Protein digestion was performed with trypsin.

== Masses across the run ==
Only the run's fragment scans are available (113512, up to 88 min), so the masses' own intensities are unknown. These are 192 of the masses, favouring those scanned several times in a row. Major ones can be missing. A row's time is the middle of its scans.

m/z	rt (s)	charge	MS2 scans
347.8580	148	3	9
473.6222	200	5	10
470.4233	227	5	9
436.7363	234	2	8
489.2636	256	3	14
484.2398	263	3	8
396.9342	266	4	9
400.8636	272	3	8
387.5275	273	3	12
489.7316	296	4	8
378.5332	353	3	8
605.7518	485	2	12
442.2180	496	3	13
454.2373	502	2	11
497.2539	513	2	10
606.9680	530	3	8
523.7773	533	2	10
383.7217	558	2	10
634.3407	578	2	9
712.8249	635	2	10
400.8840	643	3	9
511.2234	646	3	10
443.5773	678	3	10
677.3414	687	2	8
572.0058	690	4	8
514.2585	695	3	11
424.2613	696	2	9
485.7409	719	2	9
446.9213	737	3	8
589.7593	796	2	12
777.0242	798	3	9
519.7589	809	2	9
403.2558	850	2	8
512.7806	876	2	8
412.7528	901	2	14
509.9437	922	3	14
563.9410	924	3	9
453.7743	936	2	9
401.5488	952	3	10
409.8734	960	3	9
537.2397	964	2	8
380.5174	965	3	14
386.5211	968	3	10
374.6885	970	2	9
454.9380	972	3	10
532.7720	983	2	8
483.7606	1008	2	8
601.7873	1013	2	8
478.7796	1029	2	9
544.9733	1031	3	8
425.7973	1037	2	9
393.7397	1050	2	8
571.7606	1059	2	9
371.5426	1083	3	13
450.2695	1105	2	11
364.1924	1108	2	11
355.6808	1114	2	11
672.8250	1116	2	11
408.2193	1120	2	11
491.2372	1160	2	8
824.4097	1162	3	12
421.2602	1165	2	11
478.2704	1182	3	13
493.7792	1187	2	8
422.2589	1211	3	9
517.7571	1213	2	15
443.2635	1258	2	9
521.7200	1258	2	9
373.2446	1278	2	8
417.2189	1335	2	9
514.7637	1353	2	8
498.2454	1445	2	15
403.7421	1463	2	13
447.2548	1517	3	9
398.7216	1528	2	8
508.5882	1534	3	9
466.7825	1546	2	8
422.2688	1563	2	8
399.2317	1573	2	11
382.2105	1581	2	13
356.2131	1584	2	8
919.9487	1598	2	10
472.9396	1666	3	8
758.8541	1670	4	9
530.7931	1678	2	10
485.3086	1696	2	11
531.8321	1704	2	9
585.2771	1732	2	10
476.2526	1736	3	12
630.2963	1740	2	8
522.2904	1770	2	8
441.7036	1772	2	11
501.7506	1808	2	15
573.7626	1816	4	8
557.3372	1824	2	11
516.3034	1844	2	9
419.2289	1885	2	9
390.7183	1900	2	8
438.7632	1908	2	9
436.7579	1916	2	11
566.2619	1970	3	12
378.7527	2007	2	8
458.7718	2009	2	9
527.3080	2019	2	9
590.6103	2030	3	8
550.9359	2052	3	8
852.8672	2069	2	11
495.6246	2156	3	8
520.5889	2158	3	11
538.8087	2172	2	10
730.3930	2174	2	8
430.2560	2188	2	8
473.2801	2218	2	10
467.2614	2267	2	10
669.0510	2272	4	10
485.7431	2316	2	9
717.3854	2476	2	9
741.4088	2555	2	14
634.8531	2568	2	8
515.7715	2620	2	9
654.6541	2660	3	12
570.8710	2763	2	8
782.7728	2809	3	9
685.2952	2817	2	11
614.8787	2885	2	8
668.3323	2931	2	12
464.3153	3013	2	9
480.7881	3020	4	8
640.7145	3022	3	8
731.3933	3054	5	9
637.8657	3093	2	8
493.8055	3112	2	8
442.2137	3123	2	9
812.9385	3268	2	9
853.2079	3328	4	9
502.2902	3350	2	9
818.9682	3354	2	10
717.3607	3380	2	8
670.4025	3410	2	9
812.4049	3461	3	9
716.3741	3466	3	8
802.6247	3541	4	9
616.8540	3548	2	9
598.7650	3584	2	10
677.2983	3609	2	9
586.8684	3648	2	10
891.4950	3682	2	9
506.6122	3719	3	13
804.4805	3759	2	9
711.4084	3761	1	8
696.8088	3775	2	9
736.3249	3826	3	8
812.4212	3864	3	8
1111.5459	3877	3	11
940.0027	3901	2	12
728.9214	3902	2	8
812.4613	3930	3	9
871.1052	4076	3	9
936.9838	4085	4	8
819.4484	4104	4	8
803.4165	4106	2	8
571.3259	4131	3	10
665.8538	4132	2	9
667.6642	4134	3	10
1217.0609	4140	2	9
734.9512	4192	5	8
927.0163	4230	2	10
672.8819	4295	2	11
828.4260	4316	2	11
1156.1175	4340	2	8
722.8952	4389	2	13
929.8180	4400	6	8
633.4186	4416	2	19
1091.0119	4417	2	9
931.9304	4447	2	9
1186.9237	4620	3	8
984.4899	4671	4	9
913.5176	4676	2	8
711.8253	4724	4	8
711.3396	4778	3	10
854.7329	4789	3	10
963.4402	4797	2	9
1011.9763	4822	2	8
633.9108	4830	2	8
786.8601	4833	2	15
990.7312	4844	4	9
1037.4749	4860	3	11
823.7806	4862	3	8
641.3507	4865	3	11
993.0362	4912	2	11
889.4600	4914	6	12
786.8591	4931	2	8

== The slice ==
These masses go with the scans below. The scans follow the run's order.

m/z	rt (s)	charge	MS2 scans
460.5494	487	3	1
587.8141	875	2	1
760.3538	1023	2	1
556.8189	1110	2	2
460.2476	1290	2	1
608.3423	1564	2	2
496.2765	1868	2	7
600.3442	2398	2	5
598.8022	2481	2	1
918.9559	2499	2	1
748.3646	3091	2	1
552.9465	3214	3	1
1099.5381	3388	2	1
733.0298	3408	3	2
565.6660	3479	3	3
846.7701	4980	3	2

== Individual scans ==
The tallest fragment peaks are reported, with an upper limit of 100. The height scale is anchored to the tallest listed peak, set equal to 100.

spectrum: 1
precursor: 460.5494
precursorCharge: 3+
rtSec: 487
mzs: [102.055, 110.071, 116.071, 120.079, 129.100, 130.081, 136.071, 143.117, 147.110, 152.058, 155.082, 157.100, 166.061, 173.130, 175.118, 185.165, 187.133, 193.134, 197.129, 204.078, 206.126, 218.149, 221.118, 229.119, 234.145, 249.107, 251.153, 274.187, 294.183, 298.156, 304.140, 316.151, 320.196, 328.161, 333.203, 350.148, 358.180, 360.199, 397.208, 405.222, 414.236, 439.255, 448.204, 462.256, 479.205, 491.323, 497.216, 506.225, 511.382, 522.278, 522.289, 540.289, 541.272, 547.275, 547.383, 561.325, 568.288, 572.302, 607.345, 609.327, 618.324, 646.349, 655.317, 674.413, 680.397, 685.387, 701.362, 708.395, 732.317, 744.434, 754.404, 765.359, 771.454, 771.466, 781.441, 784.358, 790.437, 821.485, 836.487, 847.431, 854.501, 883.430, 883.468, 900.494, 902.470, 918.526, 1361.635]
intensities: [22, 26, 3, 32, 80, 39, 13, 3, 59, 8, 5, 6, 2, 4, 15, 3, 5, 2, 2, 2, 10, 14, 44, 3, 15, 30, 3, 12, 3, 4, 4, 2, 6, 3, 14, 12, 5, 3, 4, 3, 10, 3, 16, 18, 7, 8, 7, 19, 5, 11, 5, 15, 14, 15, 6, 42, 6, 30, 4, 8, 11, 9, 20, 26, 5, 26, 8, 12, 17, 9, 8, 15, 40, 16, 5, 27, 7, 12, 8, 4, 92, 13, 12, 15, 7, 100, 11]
Peak identities:
- imm(E), 102.055
- imm(H), 110.071
- imm(F), 120.079
- y(1), 175.118
- y(3) 2+, 206.126
- b(4) 2+, 249.107
- y(2), 274.187
- y(5) 2+, 328.161
- b(3), 350.148
- b(4)-H2O, 479.205
- b(4), 497.216
- y(4)-H2O, 522.278
- y(4), 540.289
- y(5), 655.317
- y(6), 784.358
- y(7), 883.430
Likeliest peptide: (pyro)-QHTFVEDEHVR
Match confidence: confident, 99%

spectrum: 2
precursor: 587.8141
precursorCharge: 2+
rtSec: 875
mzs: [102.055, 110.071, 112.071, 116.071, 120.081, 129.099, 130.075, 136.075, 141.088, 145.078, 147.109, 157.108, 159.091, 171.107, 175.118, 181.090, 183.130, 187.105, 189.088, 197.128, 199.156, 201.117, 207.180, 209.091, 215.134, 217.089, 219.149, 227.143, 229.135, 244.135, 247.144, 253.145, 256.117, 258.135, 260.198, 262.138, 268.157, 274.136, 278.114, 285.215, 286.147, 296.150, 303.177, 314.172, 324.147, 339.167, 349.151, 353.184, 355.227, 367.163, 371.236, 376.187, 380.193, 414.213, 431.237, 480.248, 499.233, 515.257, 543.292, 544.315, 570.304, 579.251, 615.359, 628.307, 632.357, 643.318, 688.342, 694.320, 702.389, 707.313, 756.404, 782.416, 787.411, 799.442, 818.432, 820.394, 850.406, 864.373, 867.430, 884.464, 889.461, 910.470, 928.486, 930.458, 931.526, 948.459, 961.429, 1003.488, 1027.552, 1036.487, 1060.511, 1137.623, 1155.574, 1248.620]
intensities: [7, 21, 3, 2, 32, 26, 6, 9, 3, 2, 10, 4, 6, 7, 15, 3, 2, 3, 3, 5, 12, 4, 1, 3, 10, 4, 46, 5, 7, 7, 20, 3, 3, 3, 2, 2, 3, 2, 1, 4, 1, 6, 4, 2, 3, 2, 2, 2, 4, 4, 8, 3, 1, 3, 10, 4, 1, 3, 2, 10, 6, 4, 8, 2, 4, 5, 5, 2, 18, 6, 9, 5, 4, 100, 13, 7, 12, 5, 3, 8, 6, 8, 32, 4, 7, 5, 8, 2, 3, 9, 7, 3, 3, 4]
Peak identities:
- imm(E), 102.055
- imm(F), 120.081
- y(1)-H2O, 157.108
- y(1), 175.118
- a(2), 219.149
- b(2)-H2O, 229.135
- b(2), 247.144
- y(2)-NH3, 286.147
- y(2), 303.177
- b(3), 376.187
- y(3)-NH3, 414.213
- y(3), 431.237
- y(4), 544.315
- y(5), 615.359
- y(6), 702.389
- y(7)-NH3, 782.416
- y(7), 799.442
- y(8)-H2O, 910.470
- y(8), 928.486
- y(9), 1027.552
Likeliest peptide: FVEPSAIQQR
Match confidence: confident, 99%

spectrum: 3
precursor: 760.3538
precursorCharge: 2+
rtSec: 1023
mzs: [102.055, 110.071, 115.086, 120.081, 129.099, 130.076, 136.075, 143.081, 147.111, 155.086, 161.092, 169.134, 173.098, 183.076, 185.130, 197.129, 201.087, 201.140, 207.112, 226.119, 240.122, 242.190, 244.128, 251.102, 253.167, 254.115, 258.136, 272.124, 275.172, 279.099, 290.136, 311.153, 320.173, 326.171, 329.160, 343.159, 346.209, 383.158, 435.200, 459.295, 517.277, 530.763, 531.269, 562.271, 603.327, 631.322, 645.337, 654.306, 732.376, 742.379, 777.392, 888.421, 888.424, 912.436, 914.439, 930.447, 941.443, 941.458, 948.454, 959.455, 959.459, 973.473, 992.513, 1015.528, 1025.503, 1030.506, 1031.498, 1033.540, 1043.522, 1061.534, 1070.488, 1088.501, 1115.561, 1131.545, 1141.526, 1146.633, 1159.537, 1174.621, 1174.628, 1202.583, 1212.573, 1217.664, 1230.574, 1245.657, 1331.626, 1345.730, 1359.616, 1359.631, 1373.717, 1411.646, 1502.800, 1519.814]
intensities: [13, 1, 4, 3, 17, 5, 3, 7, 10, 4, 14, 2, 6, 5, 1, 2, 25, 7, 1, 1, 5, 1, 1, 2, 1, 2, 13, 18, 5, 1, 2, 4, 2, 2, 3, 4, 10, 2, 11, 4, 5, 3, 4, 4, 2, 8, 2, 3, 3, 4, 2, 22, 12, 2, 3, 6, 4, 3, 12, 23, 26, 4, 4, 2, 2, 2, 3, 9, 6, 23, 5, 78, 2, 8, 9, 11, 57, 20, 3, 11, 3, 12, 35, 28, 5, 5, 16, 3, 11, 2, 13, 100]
Peak identities:
- imm(E), 102.055
- imm(Y), 136.075
- y(2)-H2O, 143.081
- y(2), 161.092
- a(2), 251.102
- y(3)-H2O, 272.124
- b(2), 279.099
- y(3), 290.136
- int(PVE), 326.171
- y(4)-H2O, 343.159
- b(3), 435.200
- a(5), 603.327
- b(5), 631.322
- int(PVEQAE), 654.306
- b(7), 888.421
- b(8)-H2O, 941.443
- b(8), 959.459
- b(9)-H2O, 1070.488
- b(9), 1088.501
- a(10), 1131.545
- b(10)-H2O, 1141.526
- b(10), 1159.537
- a(11), 1202.583
- b(11)-H2O, 1212.573
- b(11), 1230.574
- a(12), 1331.626
- b(12), 1359.616
Likeliest peptide: DYRPVEQAEAAEAA
Match confidence: confident, 99%

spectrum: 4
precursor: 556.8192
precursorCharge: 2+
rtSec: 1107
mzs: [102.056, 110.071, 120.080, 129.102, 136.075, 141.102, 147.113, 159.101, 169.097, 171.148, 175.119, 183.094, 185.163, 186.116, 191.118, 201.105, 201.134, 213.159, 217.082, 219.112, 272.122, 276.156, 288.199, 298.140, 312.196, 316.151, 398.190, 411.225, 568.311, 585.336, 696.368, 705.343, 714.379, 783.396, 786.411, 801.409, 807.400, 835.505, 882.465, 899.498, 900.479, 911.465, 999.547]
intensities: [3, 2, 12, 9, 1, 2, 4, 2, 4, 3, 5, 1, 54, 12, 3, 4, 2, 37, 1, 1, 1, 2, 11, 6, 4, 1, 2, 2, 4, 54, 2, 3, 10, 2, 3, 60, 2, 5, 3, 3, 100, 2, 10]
Peak identities:
- imm(E), 102.056
- int(PA-CO), 141.102
- int(PA), 169.097
- y(1), 175.119
- a(2), 185.163
- b(2), 213.159
- int(SE), 217.082
- y(2), 288.199
- int(EPA), 298.140
- int(VSE), 316.151
- int(PAEI), 411.225
- y(5)-NH3, 568.311
- y(5), 585.336
- y(6)-H2O, 696.368
- y(6), 714.379
- y(7)-H2O, 783.396
- y(7), 801.409
- y(8)-H2O, 882.465
- y(8), 900.479
- y(9), 999.547
Likeliest peptide: IVVSEPAEIR
Match confidence: confident, 99%

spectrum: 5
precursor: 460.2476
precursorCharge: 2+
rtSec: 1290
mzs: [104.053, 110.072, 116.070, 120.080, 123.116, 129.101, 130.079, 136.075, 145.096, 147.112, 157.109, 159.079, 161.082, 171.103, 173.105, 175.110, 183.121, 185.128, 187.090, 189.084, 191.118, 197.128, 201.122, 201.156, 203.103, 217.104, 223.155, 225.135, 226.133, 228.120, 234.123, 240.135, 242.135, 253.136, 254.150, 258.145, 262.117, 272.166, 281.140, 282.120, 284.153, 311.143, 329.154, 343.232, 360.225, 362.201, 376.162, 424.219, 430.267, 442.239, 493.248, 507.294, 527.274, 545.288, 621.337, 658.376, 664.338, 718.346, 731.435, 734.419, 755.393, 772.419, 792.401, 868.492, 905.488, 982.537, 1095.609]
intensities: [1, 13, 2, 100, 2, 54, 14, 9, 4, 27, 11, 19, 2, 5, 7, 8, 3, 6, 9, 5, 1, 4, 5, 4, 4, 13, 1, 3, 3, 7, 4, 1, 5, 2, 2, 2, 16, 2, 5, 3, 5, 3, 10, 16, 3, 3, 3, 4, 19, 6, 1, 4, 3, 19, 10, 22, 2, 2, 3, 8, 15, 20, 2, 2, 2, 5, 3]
Peak identities:
- imm(F), 120.080
- y(1)-H2O, 129.101
- y(1), 147.112
- int(PV), 197.128
- a(2), 234.123
- b(2), 262.117
- y(3), 343.232
- y(4), 430.267
- y(5)-H2O, 527.274
- y(5), 545.288
- y(6), 658.376
- y(7)-NH3, 755.393
- y(7), 772.419
Likeliest peptide: FNIDSPVK
Match confidence: confident, 99%

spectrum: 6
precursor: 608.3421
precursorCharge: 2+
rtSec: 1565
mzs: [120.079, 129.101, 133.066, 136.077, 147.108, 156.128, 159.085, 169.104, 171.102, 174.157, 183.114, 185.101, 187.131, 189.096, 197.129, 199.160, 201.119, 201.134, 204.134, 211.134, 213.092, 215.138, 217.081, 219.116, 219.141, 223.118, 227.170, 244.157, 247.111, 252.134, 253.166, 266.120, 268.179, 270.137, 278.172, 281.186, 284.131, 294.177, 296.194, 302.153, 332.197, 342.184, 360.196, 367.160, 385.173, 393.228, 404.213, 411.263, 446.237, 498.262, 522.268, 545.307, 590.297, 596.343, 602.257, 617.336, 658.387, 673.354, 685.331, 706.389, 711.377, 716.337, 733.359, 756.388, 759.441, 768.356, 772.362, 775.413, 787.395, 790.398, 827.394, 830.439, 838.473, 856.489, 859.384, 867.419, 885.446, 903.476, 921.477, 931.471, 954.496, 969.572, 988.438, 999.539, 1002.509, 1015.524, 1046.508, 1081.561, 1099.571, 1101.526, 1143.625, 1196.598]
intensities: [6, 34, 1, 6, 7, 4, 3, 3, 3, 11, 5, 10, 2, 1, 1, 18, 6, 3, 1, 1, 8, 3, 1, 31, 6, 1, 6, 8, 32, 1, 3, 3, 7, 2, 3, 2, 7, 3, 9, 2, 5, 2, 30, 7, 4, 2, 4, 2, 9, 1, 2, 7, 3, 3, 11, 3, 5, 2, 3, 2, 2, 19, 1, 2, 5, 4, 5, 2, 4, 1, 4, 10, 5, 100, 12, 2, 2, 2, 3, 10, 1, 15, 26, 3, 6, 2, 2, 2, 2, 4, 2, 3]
Peak identities:
- y(1)-H2O, 129.101
- b(2)-CH4SO, 183.114
- y(2), 204.134
- a(2), 219.116
- b(2), 247.111
- y(4), 332.197
- b(3)-H2O, 342.184
- b(3), 360.196
- int(VIPT), 411.263
- y(5), 446.237
- y(6), 545.307
- int(PTIVNA), 596.343
- y(7), 658.387
- y(8), 759.441
- y(9)-H2O, 838.473
- y(9), 856.489
- y(10), 969.572
Likeliest peptide: M(ox)VIPTIVNAGGK
Match confidence: confident, 99%

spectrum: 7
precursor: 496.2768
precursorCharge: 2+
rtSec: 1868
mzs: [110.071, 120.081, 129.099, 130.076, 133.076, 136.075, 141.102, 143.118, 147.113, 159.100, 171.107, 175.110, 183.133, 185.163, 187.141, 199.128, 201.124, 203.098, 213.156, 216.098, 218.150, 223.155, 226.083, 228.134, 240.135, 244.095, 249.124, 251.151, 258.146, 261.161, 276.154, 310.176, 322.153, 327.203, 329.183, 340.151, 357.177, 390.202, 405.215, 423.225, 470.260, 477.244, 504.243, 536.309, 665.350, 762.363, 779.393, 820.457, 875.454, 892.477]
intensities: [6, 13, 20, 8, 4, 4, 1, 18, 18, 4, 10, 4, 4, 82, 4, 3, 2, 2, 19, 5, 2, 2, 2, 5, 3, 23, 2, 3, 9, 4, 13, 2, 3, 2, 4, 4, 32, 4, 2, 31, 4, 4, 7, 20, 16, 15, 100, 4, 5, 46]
Peak identities:
- imm(F), 120.081
- y(1), 147.113
- a(2), 185.163
- int(NE-CO), 216.098
- int(NE-H2O), 226.083
- int(LN), 228.134
- int(NE), 244.095
- y(2)-H2O, 258.146
- int(LF), 261.161
- y(2), 276.154
- b(3)-NH3, 310.176
- b(3), 327.203
- int(LNE), 357.177
- y(6) 2+, 390.202
- y(3)-H2O, 405.215
- y(3), 423.225
- int(LNEL), 470.260
- int(NELF), 504.243
- y(4), 536.309
- y(5), 665.350
- y(6)-NH3, 762.363
- y(6), 779.393
- y(7)-NH3, 875.454
- y(7), 892.477
Likeliest peptide: VLNELFEK
Match confidence: confident, 99%

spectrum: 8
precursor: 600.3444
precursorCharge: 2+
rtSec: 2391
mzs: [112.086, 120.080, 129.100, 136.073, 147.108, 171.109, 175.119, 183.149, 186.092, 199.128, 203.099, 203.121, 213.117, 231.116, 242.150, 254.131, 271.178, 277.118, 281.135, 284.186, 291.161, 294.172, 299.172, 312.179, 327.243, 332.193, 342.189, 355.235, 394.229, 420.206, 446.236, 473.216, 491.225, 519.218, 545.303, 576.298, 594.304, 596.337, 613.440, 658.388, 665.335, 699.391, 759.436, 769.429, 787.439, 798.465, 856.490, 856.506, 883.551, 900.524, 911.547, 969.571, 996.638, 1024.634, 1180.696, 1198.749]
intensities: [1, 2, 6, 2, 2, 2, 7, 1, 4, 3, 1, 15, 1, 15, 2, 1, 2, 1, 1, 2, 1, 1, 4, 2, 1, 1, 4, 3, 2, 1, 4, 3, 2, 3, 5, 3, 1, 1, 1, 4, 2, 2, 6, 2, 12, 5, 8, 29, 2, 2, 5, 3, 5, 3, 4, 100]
Compared with scan 6, this peptide measures about 16.00 Da lighter. Shared peaks include scan 6's y(4), y(5), y(6), y(7), y(8), y(9) and y(10). Moved by the same mass: that scan's b(2) to 231.116.
Peak identities:
- a(2), 203.121
- b(2), 231.116
- y(4), 332.193
- y(5), 446.236
- y(6), 545.303
- y(7), 658.388
- y(8), 759.436
- y(9), 856.490
- y(10), 969.571
Likeliest peptide: MVIPTIVNAGGK
Match confidence: confident, 99%

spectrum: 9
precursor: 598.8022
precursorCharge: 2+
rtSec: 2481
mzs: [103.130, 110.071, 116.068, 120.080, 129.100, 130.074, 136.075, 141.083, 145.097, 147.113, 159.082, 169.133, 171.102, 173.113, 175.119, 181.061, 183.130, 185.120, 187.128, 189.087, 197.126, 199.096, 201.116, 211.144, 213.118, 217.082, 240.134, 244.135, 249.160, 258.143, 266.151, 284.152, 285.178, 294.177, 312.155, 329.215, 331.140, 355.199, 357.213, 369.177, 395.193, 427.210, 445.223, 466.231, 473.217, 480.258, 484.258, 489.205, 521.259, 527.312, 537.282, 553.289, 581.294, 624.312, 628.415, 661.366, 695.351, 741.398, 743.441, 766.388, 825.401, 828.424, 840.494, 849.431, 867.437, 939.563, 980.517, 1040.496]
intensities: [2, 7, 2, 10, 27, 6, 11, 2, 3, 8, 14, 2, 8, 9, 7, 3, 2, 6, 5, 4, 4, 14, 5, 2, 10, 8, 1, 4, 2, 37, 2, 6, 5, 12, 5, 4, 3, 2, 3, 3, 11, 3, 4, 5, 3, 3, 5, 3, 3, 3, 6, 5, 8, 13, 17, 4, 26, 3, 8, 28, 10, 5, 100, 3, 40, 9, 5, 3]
Peak identities:
- imm(F), 120.080
- y(1), 147.113
- a(2), 189.087
- b(2), 217.082
- y(2), 294.177
- b(3)-H2O, 312.155
- int(SGW), 331.140
- int(ITAA), 357.213
- y(3), 480.258
- y(4), 537.282
- y(5), 624.312
- y(6), 695.351
- y(7), 766.388
- y(8)-H2O, 849.431
- y(8), 867.437
- y(9), 980.517
Likeliest peptide: ESITAASGWFK
Match confidence: confident, 99%

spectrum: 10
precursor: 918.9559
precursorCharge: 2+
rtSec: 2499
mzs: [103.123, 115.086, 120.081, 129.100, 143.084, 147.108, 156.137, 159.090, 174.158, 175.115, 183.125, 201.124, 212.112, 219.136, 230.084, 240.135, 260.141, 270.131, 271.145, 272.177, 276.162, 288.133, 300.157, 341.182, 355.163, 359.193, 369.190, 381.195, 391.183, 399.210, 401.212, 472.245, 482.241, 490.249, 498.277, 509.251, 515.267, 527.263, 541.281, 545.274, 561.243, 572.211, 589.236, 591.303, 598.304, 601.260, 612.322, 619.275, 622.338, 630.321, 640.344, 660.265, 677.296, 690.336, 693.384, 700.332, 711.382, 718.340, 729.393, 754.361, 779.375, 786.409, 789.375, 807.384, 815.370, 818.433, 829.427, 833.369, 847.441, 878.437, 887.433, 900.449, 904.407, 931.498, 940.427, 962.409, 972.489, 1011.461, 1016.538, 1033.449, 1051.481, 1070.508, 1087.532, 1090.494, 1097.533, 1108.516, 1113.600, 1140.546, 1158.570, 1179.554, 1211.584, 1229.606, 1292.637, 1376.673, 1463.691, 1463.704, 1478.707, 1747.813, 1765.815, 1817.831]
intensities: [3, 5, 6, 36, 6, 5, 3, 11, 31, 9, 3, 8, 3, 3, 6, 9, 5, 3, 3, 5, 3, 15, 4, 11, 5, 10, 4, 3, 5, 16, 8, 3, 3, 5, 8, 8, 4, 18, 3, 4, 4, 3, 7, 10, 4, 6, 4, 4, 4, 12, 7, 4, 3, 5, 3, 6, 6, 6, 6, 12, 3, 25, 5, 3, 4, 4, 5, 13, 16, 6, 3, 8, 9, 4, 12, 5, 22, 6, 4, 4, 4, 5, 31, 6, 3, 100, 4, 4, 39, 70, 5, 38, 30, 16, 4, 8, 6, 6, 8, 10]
Peak identities:
- imm(W), 159.090
- b(3)-H2O, 240.135
- b(4)-H2O, 341.182
- int(PAGE), 355.163
- b(4), 359.193
- y(3), 391.183
- y(4)-H2O, 472.245
- y(4), 490.249
- b(5)-H2O, 527.263
- b(5), 545.274
- y(5), 591.303
- int(PAGEYT), 619.275
- b(6)-H2O, 640.344
- b(7)-H2O, 711.382
- b(7), 729.393
- y(6), 754.361
- y(8), 940.427
- y(9), 1011.461
- y(10)-H2O, 1090.494
- y(10), 1108.516
- y(11), 1179.554
- y(12), 1292.637
- y(13), 1478.707
Likeliest peptide: GTVTWIAPAGEYTVDEK
Match confidence: confident, 99%

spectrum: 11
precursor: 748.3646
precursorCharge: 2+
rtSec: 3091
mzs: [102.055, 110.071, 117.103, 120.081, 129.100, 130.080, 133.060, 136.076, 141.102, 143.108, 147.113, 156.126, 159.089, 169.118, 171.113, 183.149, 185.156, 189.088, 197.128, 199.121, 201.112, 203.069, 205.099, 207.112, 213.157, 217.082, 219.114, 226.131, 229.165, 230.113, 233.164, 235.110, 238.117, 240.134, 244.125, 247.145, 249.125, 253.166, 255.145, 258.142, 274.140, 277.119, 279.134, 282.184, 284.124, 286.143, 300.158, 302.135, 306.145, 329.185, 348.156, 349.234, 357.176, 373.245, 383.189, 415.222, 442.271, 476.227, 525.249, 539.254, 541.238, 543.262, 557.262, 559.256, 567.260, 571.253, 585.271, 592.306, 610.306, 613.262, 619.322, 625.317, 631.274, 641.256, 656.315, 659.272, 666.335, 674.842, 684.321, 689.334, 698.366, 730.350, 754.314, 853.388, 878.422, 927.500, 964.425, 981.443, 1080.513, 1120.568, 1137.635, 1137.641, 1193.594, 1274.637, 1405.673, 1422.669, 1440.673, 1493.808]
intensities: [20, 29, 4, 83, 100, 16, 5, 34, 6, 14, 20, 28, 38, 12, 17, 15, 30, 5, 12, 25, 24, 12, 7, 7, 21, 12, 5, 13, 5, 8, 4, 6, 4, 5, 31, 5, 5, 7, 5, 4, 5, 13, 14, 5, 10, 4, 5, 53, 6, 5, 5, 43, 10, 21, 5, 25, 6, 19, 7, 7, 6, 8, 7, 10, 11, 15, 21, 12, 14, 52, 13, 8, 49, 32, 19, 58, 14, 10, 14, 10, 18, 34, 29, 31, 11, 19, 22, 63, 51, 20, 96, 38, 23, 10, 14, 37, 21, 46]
Peak identities:
- imm(Y), 136.076
- imm(W), 159.089
- b(2), 203.069
- a(3), 274.140
- b(3)-H2O, 284.124
- b(3), 302.135
- b(4), 415.222
- y(3), 476.227
- b(6)-NH3, 625.317
- y(5), 754.314
- y(6), 853.388
- y(7)-NH3, 964.425
- y(7), 981.443
- y(8), 1080.513
- y(9), 1193.594
- y(10)-H2O, 1274.637
Likeliest peptide: SDVLVQVYDWDR isolated at M+1
Match confidence: confident, 99%

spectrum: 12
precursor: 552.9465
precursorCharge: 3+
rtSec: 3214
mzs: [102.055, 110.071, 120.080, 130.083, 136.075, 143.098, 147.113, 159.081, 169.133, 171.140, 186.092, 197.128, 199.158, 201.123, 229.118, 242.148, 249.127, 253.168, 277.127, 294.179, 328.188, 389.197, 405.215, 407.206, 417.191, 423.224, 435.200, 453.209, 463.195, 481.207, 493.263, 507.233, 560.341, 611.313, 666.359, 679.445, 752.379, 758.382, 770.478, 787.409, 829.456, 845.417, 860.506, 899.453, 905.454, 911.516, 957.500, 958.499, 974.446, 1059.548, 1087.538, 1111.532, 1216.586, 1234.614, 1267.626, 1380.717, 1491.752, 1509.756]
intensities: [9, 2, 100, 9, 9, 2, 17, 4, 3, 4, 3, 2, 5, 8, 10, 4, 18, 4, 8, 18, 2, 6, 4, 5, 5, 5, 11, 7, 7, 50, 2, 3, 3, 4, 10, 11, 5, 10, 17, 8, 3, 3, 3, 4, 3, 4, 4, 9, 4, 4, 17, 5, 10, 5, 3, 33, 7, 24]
Peak identities:
- imm(E), 102.055
- imm(F), 120.080
- y(1), 147.113
- int(SL), 201.123
- a(2), 249.127
- y(2), 294.179
- y(3)-H2O, 405.215
- y(3), 423.224
- y(6), 752.379
- b(6), 758.382
- y(7), 899.453
- b(7), 905.454
- y(9), 1111.532
- b(10)-H2O, 1216.586
- b(10), 1234.614
- y(10), 1267.626
- y(11), 1380.717
- y(12)-H2O, 1491.752
- y(12), 1509.756
Likeliest peptide: FELRPDFSLEEFK
Match confidence: confident, 99%

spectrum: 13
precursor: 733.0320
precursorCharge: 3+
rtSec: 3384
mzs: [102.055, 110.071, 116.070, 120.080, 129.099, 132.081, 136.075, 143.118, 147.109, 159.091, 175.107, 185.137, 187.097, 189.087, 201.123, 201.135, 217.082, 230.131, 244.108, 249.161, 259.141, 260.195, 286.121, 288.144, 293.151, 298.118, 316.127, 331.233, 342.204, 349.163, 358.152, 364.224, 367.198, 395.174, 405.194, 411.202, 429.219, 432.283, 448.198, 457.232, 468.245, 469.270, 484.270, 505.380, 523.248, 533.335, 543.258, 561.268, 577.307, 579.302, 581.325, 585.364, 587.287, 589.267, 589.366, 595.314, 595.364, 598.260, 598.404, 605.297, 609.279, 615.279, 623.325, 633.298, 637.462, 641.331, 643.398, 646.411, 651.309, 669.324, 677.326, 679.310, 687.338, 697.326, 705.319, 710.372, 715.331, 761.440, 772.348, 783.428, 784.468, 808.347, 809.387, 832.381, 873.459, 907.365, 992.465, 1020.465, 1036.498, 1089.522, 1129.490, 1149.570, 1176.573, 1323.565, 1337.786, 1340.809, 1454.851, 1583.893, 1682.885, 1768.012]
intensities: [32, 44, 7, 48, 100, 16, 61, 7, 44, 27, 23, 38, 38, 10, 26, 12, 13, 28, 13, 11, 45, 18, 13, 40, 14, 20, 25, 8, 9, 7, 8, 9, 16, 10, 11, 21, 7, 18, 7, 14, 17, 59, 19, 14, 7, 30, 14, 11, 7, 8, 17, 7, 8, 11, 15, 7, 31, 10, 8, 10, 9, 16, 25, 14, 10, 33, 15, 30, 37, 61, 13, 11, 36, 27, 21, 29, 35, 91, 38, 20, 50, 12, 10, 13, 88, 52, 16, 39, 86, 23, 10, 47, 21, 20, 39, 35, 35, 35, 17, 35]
Peak identities:
- imm(E), 102.055
- imm(H), 110.071
- imm(F), 120.080
- imm(Y), 136.075
- imm(W), 159.091
- a(2), 230.131
- y(2), 260.195
- y(3), 331.233
- int(LDL), 342.204
- b(3), 405.194
- y(4), 432.283
- int(FYH), 448.198
- y(5), 533.335
- y(6), 646.411
- b(5), 705.319
- y(7), 761.440
- b(7), 907.365
- a(8), 992.465
- b(8), 1020.465
- b(11), 1323.565
Likeliest peptide: AWFYHSDISSELDLTTAIK
Match confidence: confident, 99%
Probable second peptide in the scan: EWLYYELTGYK, charge 2, m/z 732.86; its peaks: b(2) 316.127, y(3) 367.198, y(4) 468.245, y(6) 710.372, y(8) 1036.498

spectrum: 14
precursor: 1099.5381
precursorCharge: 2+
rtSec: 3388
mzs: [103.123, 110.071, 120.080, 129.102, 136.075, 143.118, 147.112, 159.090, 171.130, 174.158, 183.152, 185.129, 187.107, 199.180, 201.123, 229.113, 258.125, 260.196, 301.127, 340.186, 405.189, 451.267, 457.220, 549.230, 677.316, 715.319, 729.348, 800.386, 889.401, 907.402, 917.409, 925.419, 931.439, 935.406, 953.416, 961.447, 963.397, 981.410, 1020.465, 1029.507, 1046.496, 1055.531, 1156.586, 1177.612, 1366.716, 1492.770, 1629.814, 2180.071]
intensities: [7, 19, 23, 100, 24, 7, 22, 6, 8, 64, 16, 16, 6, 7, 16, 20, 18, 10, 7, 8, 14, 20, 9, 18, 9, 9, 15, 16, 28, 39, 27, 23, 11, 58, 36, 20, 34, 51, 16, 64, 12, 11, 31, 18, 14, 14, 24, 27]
Peak identities:
- imm(H), 110.071
- imm(F), 120.080
- y(1)-H2O, 129.102
- imm(Y), 136.075
- y(1), 147.112
- imm(W), 159.090
- b(2), 258.125
- y(2), 260.196
- b(3), 405.189
- b(8), 1020.465
- y(11), 1177.612
- y(14), 1492.770
- y(15), 1629.814
Likeliest peptide: AWFYHSDISSELDLTTAIK isolated at M+1
Match confidence: leaning, 80%
Close rivals: none of these - doubtful, 20%

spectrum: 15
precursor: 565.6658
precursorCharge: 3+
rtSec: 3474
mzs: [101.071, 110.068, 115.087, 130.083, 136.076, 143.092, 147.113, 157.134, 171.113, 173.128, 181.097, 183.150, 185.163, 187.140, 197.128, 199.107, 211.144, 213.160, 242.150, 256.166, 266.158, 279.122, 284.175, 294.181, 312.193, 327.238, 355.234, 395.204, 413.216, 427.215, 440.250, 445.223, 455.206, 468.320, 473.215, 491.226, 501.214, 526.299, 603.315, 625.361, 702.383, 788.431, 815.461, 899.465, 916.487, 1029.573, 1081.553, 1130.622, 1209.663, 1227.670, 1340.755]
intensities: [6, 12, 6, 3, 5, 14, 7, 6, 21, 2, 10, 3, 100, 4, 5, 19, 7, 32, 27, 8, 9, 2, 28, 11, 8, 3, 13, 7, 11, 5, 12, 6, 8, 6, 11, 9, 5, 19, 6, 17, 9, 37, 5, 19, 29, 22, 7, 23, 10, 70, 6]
Peak identities:
- imm(Q), 101.071
- imm(Y), 136.076
- y(1), 147.113
- int(VA), 171.113
- int(PT-H2O), 181.097
- int(LP-CO), 183.150
- a(2), 185.163
- int(PT), 199.107
- int(LP), 211.144
- b(2), 213.160
- int(IQ), 242.150
- int(AAL), 256.166
- y(2), 284.175
- int(LPT-H2O), 294.181
- int(LPT), 312.193
- a(4), 327.238
- b(4), 355.234
- y(3)-H2O, 395.204
- y(3), 413.216
- int(PTIQ), 440.250
- b(5), 468.320
- y(4), 526.299
- int(PTIQY), 603.315
- y(5), 625.361
- int(PTIQYV), 702.383
- y(6), 788.431
- y(7)-NH3, 899.465
- y(7), 916.487
- y(8), 1029.573
- y(9), 1130.622
- y(10)-H2O, 1209.663
- y(10), 1227.670
- y(11), 1340.755
Likeliest peptide: IVAALPTIQYVLEHK
Match confidence: confident, 99%

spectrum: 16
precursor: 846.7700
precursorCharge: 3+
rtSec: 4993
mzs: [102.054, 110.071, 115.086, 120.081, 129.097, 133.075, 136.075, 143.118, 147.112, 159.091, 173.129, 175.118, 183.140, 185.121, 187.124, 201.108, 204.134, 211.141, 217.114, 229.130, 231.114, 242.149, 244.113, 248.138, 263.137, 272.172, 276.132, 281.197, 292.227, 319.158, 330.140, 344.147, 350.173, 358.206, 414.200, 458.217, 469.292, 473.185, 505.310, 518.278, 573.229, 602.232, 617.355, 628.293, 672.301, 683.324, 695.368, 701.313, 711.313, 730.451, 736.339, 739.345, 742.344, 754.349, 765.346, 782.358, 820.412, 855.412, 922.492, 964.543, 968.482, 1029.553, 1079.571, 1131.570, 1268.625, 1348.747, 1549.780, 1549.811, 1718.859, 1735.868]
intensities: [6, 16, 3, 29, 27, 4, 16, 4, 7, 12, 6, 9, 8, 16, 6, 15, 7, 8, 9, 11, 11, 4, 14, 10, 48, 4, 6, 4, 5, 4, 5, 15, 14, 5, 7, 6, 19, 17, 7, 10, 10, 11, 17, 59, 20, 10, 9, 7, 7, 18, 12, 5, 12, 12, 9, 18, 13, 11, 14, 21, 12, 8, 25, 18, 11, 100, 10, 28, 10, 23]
Peak identities:
- imm(E), 102.054
- imm(H), 110.071
- imm(F), 120.081
- imm(Y), 136.075
- y(1), 147.112
- imm(W), 159.091
- y(2), 204.134
- a(2), 248.138
- b(2), 276.132
- y(3), 319.158
- b(3)-NH3, 330.140
- int(AENV), 414.200
- b(5)-NH3, 573.229
- y(6), 628.293
- b(6)-NH3, 672.301
- y(7), 742.344
- y(8), 855.412
- y(10), 1131.570
- y(11), 1268.625
- y(14), 1549.811
- y(15)-NH3, 1718.859
- y(15), 1735.868
Likeliest peptide: QFAENVIWPALHYILNPPDDGK isolated at M+1
Match confidence: fairly confident, 95%

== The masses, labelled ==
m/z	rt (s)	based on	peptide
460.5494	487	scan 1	(pyro)-QHTFVEDEHVR
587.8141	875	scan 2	FVEPSAIQQR
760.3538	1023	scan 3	DYRPVEQAEAAEAA
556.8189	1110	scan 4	IVVSEPAEIR
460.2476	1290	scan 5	FNIDSPVK
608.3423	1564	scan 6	M(ox)VIPTIVNAGGK
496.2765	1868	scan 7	VLNELFEK
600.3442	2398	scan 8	MVIPTIVNAGGK
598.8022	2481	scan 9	ESITAASGWFK
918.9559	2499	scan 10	GTVTWIAPAGEYTVDEK
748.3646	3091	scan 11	SDVLVQVYDWDR isolated at M+1
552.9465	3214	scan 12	FELRPDFSLEEFK
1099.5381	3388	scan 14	AWFYHSDISSELDLTTAIK isolated at M+1 (uncertain)
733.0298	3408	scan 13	AWFYHSDISSELDLTTAIK
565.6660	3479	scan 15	IVAALPTIQYVLEHK
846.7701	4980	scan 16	QFAENVIWPALHYILNPPDDGK isolated at M+1